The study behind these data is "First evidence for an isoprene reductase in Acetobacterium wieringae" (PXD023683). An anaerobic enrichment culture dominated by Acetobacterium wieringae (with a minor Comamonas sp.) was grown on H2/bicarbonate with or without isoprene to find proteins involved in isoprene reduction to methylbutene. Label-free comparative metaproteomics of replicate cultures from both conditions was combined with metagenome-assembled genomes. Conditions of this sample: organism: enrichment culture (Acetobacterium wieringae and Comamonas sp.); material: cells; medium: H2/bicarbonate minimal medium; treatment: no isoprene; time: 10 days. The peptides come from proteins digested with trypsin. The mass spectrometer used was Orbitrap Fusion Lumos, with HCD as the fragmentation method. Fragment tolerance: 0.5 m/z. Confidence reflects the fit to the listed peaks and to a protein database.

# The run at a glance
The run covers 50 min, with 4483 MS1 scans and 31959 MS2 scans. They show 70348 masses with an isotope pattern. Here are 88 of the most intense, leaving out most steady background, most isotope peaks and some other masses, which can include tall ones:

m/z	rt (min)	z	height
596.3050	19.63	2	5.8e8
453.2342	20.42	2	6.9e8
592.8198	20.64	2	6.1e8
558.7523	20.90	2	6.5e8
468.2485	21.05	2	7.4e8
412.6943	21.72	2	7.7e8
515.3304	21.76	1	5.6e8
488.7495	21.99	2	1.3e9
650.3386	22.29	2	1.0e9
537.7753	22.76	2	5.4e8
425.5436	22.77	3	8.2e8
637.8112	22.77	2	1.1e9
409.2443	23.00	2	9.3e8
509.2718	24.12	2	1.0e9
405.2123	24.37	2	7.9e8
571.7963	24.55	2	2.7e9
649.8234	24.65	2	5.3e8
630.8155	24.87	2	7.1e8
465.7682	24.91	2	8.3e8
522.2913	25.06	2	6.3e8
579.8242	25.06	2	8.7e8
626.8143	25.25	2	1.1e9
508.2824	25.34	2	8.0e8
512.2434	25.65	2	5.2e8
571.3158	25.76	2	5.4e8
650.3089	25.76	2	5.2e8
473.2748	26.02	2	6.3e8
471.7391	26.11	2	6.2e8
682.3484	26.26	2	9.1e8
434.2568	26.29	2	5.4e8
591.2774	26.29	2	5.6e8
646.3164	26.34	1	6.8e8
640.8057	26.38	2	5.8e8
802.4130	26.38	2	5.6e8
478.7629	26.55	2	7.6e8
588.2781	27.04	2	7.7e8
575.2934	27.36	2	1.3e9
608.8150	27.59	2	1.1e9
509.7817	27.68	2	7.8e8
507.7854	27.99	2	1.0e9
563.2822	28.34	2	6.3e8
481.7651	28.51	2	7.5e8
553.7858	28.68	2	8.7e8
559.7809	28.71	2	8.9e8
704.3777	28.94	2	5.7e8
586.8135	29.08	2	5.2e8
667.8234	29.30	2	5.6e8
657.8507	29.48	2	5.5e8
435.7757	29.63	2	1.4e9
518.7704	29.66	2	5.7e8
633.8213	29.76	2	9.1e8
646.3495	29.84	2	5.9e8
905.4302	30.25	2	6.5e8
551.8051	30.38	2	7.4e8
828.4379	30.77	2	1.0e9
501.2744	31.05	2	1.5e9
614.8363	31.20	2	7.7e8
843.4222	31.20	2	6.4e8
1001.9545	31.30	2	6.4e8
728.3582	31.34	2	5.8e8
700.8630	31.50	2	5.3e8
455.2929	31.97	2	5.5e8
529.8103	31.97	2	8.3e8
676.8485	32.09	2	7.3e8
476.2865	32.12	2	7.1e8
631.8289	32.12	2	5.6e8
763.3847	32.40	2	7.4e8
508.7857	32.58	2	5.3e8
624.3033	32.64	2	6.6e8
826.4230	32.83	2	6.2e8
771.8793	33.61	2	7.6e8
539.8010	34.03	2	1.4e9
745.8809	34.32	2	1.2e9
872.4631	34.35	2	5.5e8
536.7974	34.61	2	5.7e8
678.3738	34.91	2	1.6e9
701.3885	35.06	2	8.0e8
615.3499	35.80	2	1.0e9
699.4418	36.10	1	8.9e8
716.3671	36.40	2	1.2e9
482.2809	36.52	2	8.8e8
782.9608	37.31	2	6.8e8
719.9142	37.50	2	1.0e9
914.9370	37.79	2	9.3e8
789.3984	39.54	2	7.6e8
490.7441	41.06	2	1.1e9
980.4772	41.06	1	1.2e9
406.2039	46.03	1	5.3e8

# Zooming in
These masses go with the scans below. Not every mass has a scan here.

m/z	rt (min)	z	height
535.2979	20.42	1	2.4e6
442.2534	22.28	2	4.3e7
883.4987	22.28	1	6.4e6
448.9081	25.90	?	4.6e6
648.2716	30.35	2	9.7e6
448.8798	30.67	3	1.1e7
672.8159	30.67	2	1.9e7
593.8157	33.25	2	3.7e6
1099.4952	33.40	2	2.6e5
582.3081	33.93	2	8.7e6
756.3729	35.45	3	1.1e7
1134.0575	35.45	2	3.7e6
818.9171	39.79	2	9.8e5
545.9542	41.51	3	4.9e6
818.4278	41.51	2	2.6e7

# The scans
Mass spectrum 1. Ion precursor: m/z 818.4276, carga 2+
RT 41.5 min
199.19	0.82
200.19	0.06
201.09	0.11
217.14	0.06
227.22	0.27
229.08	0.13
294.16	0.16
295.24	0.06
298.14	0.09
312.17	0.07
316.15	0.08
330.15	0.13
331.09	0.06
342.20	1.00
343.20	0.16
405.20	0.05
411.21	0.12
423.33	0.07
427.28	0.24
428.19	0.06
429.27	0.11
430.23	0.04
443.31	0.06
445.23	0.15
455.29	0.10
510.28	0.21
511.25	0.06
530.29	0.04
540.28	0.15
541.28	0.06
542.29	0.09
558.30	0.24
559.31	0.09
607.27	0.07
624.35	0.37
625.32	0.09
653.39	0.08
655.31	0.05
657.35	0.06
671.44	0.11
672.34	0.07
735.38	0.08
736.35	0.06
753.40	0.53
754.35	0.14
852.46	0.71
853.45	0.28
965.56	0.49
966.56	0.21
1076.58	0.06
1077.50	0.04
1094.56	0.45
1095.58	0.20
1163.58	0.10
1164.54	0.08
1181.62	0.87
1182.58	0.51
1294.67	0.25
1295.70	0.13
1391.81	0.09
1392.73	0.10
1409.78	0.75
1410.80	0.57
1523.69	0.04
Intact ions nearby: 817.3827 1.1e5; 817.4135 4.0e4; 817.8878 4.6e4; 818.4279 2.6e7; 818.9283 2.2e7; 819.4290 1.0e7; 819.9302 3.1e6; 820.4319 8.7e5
Best hit: LIDLSEIVENSEFK, almost certain
Fragment ions: 294.16 y_2 | 423.33 y_3 | 510.28 y_4 | 624.35 y_5 | 753.40 y_6 | 852.46 y_7 | 965.56 y_8 | 1094.56 y_9 | 1181.62 y_10 | 1294.67 y_11 | 1409.78 y_12 | 227.22 b_2 | 342.20 b_3 | 455.29 b_4 | 542.29 b_5 | 671.44 b_6 | 405.20 y_3-H2O | 607.27 y_5-NH3 | 735.38 y_6-H2O | 1076.58 y_9-H2O | 1163.58 y_10-H2O | 1392.73 y_12-NH3 | 653.39 b_6-H2O | 199.19 a_2 | 511.25 y_4 isotope | 625.32 y_5 isotope | 754.35 y_6 isotope | 853.45 y_7 isotope | 966.56 y_8 isotope | 1095.58 y_9 isotope | 1182.58 y_10 isotope | 1295.70 y_11 isotope | 1410.80 y_12 isotope

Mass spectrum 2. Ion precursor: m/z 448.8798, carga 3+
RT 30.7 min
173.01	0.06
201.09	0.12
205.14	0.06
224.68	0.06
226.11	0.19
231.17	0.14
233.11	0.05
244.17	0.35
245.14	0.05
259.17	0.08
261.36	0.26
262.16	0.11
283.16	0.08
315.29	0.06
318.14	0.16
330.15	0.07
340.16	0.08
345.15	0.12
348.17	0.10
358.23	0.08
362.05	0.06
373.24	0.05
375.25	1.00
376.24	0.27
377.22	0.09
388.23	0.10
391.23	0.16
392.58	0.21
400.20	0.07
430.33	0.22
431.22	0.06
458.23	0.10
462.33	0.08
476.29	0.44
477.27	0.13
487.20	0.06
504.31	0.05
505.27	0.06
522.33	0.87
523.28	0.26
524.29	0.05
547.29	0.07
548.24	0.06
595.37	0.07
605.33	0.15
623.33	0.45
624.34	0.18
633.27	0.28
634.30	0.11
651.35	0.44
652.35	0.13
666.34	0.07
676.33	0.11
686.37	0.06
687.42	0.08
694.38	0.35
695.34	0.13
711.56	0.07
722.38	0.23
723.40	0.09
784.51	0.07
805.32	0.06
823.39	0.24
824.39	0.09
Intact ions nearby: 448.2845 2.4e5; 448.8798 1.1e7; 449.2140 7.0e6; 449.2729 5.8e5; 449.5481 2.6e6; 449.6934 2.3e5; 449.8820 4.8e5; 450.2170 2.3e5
Best hit: KDTMFAEFGGNK, almost certain
Fragment ions: 318.14 y_3 | 375.25 y_4 | 522.33 y_5 | 651.35 y_6 | 722.38 y_7 | 244.17 b_2 | 345.15 b_3 | 476.29 b_4 | 623.33 b_5 | 694.38 b_6 | 823.39 b_7 | 358.23 y_4-NH3 | 504.31 y_5-H2O | 226.11 b_2-H2O | 458.23 b_4-H2O | 605.33 b_5-H2O | 676.33 b_6-H2O | 595.37 a_5 | 376.24 y_4 isotope | 477.27 b_4 isotope | 523.28 y_5 isotope | 624.34 b_5 isotope | 652.35 y_6 isotope | 695.34 b_6 isotope | 723.40 y_7 isotope | 824.39 b_7 isotope

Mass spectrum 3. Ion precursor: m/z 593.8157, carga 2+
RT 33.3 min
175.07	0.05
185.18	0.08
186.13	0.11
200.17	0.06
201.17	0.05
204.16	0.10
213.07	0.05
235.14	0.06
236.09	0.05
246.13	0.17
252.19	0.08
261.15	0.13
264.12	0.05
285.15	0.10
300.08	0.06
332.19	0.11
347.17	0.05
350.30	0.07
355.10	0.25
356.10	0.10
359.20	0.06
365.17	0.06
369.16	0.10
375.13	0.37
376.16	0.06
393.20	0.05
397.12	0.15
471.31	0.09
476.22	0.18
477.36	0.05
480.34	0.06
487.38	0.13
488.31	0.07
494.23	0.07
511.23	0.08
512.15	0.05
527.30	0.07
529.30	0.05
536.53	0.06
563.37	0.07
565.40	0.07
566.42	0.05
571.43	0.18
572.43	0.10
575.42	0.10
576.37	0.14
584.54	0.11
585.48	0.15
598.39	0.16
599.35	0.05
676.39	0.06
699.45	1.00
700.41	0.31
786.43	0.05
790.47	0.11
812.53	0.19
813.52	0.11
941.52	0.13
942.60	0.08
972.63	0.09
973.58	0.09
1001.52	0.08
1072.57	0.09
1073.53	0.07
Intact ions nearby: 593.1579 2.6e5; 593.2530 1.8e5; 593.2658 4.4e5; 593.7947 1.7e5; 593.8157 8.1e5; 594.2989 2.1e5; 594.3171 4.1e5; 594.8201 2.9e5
Best hit: [Carbamyl]-AMEIPDAIRK, highly likely
Fragment ions: 487.38 y_4 | 699.45 y_6 | 350.30 y_6²⁺ | 812.53 y_7 | 941.52 y_8 | 471.31 y_8²⁺ | 1072.57 y_9 | 246.13 b_2 | 375.13 b_3 | 285.15 y_2-H2O | 347.17 a_3 | 376.16 b_3 isotope | 813.52 y_7 isotope | 942.60 y_8 isotope | 1073.53 y_9 isotope

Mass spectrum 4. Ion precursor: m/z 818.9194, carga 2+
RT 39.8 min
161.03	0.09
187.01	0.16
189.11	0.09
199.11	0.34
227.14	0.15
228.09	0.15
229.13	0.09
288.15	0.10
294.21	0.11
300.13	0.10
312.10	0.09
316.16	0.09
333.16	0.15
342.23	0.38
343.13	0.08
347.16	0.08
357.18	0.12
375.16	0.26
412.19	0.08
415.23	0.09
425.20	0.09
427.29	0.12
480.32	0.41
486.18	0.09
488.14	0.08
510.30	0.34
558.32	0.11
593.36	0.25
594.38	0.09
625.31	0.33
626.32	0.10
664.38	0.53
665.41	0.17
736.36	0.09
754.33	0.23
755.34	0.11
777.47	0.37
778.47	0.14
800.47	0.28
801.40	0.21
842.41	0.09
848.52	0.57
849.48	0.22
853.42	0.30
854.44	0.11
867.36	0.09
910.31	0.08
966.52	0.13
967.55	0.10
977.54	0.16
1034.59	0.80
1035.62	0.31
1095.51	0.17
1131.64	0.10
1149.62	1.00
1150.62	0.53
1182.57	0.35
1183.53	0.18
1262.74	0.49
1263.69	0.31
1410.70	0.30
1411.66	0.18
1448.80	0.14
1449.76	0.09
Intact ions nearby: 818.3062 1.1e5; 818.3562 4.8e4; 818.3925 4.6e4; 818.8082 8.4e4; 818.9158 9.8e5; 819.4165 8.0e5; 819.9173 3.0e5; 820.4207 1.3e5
Relative to scan 1, the neutral mass is about 0.98 Da heavier. The peaks in common include scan 1's b_2, b_3, y_2 and y_4.
Best hit: LIDLSEIVEN[Deamidated]SEFK, almost certain
Fragment ions: 294.21 y_2 | 510.30 y_4 | 625.31 y_5 | 754.33 y_6 | 853.42 y_7 | 966.52 y_8 | 1095.51 y_9 | 1182.57 y_10 | 1410.70 y_12 | 227.14 b_2 | 342.23 b_3 | 736.36 y_6-H2O | 199.11 a_2 | 427.29 a_4 or y_7²⁺ | 626.32 y_5 isotope | 755.34 y_6 isotope | 854.44 y_7 isotope | 967.55 y_8 isotope | 1183.53 y_10 isotope | 1411.66 y_12 isotope

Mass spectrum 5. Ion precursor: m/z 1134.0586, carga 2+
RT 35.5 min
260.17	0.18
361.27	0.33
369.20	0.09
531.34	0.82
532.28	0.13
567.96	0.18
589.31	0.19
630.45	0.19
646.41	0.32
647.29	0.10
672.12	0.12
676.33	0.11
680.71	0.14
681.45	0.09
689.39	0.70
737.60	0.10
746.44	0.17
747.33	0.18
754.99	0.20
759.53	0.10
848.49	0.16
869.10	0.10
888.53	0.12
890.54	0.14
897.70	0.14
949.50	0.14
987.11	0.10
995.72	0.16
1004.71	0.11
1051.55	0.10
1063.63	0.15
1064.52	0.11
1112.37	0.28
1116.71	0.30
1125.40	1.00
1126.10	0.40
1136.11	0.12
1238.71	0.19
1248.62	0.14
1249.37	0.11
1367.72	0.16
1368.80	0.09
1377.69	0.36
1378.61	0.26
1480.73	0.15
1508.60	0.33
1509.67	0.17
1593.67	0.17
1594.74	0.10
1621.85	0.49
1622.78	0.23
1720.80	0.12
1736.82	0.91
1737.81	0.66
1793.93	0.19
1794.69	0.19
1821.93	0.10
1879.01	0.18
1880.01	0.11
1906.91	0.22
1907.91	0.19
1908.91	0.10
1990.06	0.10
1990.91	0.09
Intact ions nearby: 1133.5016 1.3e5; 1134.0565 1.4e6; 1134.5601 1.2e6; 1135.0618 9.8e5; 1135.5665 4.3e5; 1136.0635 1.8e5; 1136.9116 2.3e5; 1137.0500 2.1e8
Best hit: RTAMESATTNANEMIDGLTLK, almost certain
Fragment ions: 260.17 y_2 | 361.27 y_3 | 531.34 y_5 | 646.41 y_6 | 759.53 y_7 | 890.54 y_8 | 589.31 b_5 | 676.33 b_6 | 747.33 b_7 | 848.49 b_8 | 949.50 b_9 | 1063.63 b_10 | 1248.62 b_12 | 1377.69 b_13 | 689.39 b_13²⁺ | 1508.60 b_14 | 754.99 b_14²⁺ | 1621.85 b_15 | 1736.82 b_16 | 869.10 b_16²⁺ | 1793.93 b_17 | 1906.91 b_18 | 1004.71 b_19²⁺ | 1480.73 a_14 | 1125.40 precursor-H2O²⁺ | 532.28 y_5 isotope | 647.29 y_6 isotope | 1064.52 b_10 isotope | 1378.61 b_13 isotope | 1509.67 b_14 isotope | 1622.78 b_15 isotope | 1737.81 b_16 isotope | 1907.91 b_18 isotope

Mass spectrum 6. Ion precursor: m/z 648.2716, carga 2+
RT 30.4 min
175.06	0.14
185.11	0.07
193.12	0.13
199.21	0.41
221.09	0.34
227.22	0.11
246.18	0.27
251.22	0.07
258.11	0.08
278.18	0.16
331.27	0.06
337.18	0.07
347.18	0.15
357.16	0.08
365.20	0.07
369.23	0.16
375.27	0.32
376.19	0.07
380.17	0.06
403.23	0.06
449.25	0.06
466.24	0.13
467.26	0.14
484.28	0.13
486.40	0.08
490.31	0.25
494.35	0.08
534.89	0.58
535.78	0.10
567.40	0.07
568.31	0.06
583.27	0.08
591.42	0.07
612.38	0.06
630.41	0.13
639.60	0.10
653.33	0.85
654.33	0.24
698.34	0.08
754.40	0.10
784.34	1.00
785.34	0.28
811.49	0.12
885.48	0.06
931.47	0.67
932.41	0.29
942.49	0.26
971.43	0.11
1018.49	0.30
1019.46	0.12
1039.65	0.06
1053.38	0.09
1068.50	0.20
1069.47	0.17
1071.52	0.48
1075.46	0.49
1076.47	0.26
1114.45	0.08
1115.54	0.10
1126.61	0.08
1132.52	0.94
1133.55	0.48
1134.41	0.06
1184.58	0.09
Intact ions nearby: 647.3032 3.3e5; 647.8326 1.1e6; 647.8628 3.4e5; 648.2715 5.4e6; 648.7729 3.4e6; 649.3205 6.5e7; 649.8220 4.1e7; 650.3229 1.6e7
Best hit: YGGSFMYDEAR, almost certain
Fragment ions: 175.06 y_1 | 246.18 y_2 | 375.27 y_3 | 490.31 y_4 | 653.33 y_5 | 784.34 y_6 | 931.47 y_7 | 466.24 y_7²⁺ | 1018.49 y_8 | 1075.46 y_9 | 1132.52 y_10 | 221.09 b_2 | 278.18 b_3 | 365.20 b_4 | 357.16 y_3-H2O | 1114.45 y_10-H2O | 1115.54 y_10-NH3 | 347.18 b_4-H2O | 193.12 a_2 | 337.18 a_4 | 484.28 a_5 | 639.60 precursor-H2O²⁺ | 376.19 y_3 isotope | 654.33 y_5 isotope | 785.34 y_6 isotope | 932.41 y_7 isotope | 1019.46 y_8 isotope | 1076.47 y_9 isotope | 1133.55 y_10 isotope

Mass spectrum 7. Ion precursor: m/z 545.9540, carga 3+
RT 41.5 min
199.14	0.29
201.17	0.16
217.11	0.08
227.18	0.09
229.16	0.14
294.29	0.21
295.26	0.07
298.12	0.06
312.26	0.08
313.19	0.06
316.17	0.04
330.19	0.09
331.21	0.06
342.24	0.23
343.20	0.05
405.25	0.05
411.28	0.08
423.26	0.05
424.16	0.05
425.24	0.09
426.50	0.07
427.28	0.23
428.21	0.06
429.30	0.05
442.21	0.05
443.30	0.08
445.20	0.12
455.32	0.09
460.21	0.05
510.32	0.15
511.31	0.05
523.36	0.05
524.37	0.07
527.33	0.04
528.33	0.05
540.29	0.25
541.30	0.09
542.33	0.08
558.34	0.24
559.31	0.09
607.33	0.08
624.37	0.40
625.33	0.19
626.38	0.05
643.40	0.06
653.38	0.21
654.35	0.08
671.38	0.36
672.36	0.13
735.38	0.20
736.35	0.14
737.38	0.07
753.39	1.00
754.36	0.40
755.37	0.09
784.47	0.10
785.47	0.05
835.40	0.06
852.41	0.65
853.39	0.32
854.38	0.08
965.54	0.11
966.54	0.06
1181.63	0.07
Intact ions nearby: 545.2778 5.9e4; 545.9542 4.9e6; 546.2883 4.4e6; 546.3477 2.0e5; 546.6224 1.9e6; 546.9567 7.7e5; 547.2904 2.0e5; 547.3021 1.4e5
The same neutral mass as scan 1, in a different charge state and at about the same time. Recurring here: scan 1's y_2, y_3, y_4, y_5, y_6, y_7, y_8 and y_10.
Best hit: LIDLSEIVENSEFK, almost certain
Fragment ions: 294.29 y_2 | 423.26 y_3 | 510.32 y_4 | 624.37 y_5 | 753.39 y_6 | 852.41 y_7 | 965.54 y_8 | 1181.63 y_10 | 227.18 b_2 | 342.24 b_3 | 455.32 b_4 | 671.38 b_6 | 784.47 b_7 | 442.21 b_8²⁺ | 405.25 y_3-H2O | 735.38 y_6-H2O | 835.40 y_7-NH3 | 524.37 b_5-H2O | 653.38 b_6-H2O | 199.14 a_2 | 643.40 a_6 | 540.29 precursor-H2O³⁺ | 511.31 y_4 isotope | 625.33 y_5 isotope | 654.35 b_6-H2O isotope | 672.36 b_6 isotope | 754.36 y_6 isotope | 785.47 b_7 isotope | 853.39 y_7 isotope | 966.54 y_8 isotope

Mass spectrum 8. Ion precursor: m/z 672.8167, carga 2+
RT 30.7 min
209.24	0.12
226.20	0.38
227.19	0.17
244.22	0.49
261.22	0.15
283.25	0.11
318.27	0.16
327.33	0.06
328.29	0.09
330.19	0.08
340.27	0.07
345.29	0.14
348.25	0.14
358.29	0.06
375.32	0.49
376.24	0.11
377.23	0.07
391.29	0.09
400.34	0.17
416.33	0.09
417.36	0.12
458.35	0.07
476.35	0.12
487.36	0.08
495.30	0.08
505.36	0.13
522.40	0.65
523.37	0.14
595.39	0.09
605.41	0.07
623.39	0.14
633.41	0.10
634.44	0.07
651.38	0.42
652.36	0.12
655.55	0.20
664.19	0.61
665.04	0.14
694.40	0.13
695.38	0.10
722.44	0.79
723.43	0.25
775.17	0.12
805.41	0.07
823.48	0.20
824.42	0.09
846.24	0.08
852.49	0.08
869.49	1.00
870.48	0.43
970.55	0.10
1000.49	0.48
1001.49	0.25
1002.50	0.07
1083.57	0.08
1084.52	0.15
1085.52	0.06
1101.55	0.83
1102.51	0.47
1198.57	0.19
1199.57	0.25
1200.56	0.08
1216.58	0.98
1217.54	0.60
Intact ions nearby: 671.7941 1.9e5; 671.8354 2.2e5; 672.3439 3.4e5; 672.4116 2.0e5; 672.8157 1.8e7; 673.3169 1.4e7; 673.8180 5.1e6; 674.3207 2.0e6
The same neutral mass as scan 2, in a different charge state and at about the same time. Shared peaks include that scan's b_5, b_6, b_7, y_3, y_4, y_5, y_6 and y_7.
Best hit: KDTMFAEFGGNK, almost certain
Fragment ions: 261.22 y_2 | 318.27 y_3 | 375.32 y_4 | 522.40 y_5 | 651.38 y_6 | 722.44 y_7 | 869.49 y_8 | 1000.49 y_9 | 1101.55 y_10 | 1216.58 y_11 | 244.22 b_2 | 345.29 b_3 | 476.35 b_4 | 623.39 b_5 | 694.40 b_6 | 823.48 b_7 | 970.55 b_8 | 1084.52 b_10 | 1198.57 b_11 | 358.29 y_4-NH3 | 633.41 y_6-H2O | 852.49 y_8-NH3 | 1083.57 y_10-H2O | 1199.57 y_11-NH3 | 226.20 b_2-H2O | 327.33 b_3-H2O | 328.29 b_3-NH3 | 458.35 b_4-H2O | 605.41 b_5-H2O | 805.41 b_7-H2O | 595.39 a_5 | 505.36 y_5-NH3 or b_9-H2O²⁺ | 664.19 precursor-H2O²⁺ | 376.24 y_4 isotope | 523.37 y_5 isotope | 652.36 y_6 isotope | 723.43 y_7 isotope | 824.42 b_7 isotope | 870.48 y_8 isotope | 1001.49 y_9 isotope | 1085.52 b_10 isotope | 1102.51 y_10 isotope | 1200.56 y_11-NH3 isotope | 1217.54 y_11 isotope

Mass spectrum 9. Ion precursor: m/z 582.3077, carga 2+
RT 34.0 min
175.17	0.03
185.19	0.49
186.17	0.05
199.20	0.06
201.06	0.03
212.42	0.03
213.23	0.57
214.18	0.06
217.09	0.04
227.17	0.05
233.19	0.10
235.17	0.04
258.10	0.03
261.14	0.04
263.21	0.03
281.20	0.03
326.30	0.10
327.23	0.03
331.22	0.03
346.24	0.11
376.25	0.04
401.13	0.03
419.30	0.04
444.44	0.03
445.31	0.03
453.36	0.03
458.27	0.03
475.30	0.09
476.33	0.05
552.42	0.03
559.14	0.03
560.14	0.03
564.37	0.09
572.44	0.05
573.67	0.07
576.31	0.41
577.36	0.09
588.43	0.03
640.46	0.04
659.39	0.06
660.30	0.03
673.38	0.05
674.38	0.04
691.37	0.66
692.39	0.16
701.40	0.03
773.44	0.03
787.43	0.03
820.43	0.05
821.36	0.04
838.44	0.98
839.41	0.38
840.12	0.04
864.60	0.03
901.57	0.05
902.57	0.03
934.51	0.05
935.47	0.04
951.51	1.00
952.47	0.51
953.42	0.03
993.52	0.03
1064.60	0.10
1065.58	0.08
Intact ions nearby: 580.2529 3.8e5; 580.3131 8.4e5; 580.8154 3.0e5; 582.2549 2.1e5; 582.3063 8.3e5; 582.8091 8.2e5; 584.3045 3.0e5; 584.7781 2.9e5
Best hit: VLLFDTEGNR, almost certain
Fragment ions: 175.17 y_1 | 346.24 y_3 | 475.30 y_4 | 576.31 y_5 | 691.37 y_6 | 838.44 y_7 | 951.51 y_8 | 1064.60 y_9 | 213.23 b_2 | 326.30 b_3 | 588.43 b_5 | 458.27 y_4-NH3 | 673.38 y_6-H2O | 820.43 y_7-H2O | 934.51 y_8-NH3 | 185.19 a_2 | 445.31 a_4 | 577.36 y_5 isotope | 692.39 y_6 isotope | 839.41 y_7 isotope | 952.47 y_8 isotope | 1065.58 y_9 isotope

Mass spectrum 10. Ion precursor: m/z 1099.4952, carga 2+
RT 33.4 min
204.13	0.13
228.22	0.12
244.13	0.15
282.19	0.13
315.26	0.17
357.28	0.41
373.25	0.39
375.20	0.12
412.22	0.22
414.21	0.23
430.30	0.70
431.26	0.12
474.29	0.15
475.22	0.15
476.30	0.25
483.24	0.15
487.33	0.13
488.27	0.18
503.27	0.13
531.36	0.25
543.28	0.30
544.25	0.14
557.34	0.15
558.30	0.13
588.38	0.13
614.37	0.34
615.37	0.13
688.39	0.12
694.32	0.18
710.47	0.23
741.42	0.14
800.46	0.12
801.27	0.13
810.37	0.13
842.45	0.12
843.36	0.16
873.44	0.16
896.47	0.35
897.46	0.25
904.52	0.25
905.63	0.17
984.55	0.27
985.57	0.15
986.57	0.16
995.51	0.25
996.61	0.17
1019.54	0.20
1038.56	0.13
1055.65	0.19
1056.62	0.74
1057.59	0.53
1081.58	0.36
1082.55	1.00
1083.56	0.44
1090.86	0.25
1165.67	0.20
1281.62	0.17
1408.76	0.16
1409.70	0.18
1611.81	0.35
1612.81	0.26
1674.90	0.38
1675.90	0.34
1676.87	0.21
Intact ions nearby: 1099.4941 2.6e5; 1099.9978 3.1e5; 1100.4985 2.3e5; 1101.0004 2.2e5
Best hit: INEMVSDEN[Deamidated]GLVSDYTPEGK, highly likely
Fragment ions: 204.13 y_2 | 430.30 y_4 | 531.36 y_5 | 694.32 y_6 | 896.47 y_8 | 995.51 y_9 | 1165.67 y_11 | 1409.70 y_13 | 1611.81 y_15 | 228.22 b_2 | 357.28 b_3 | 488.27 b_4 | 315.26 y_3-H2O | 412.22 y_4-H2O | 1090.86 precursor-H2O²⁺ | 431.26 y_4 isotope | 897.46 y_8 isotope | 996.61 y_9 isotope | 1612.81 y_15 isotope

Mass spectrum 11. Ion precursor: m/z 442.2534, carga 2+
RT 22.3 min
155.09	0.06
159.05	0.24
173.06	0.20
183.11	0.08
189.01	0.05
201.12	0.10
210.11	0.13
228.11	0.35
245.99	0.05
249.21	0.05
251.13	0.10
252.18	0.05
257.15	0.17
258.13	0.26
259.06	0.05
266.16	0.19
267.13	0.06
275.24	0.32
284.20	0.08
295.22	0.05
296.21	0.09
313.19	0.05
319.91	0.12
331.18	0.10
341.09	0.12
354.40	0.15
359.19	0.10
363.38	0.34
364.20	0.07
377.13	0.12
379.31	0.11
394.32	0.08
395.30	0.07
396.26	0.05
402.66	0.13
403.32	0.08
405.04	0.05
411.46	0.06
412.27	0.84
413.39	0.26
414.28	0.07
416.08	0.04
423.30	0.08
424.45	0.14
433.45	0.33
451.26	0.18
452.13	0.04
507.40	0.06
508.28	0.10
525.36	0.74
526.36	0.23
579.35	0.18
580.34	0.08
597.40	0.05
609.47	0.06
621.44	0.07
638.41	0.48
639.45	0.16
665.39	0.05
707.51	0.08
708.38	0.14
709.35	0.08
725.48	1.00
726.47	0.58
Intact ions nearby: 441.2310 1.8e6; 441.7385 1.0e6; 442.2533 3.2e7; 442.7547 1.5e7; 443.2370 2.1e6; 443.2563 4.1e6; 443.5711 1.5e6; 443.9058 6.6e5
Best hit: GTSLIHQK, almost certain
Fragment ions: 275.24 y_2 | 412.27 y_3 | 525.36 y_4 | 638.41 y_5 | 319.91 y_5²⁺ | 725.48 y_6 | 363.38 y_6²⁺ | 159.05 b_2 | 359.19 b_4 | 609.47 b_6 | 257.15 y_2-H2O | 394.32 y_3-H2O | 508.28 y_4-NH3 | 621.44 y_5-NH3 | 707.51 y_6-H2O | 228.11 b_3-H2O | 433.45 precursor-H2O²⁺ | 413.39 y_3 isotope | 526.36 y_4 isotope | 639.45 y_5 isotope | 726.47 y_6 isotope

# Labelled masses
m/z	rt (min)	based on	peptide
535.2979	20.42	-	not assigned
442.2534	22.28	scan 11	GTSLIHQK
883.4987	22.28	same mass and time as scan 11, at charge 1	GTSLIHQK
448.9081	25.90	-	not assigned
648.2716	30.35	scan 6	YGGSFMYDEAR
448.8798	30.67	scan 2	KDTMFAEFGGNK
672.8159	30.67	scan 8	KDTMFAEFGGNK
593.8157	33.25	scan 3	[Carbamyl]-AMEIPDAIRK
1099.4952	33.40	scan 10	INEMVSDEN[Deamidated]GLVSDYTPEGK
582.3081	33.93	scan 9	VLLFDTEGNR
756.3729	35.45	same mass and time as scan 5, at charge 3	RTAMESATTNANEMIDGLTLK
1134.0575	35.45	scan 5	RTAMESATTNANEMIDGLTLK
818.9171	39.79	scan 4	LIDLSEIVEN[Deamidated]SEFK
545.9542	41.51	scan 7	LIDLSEIVENSEFK
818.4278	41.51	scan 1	LIDLSEIVENSEFK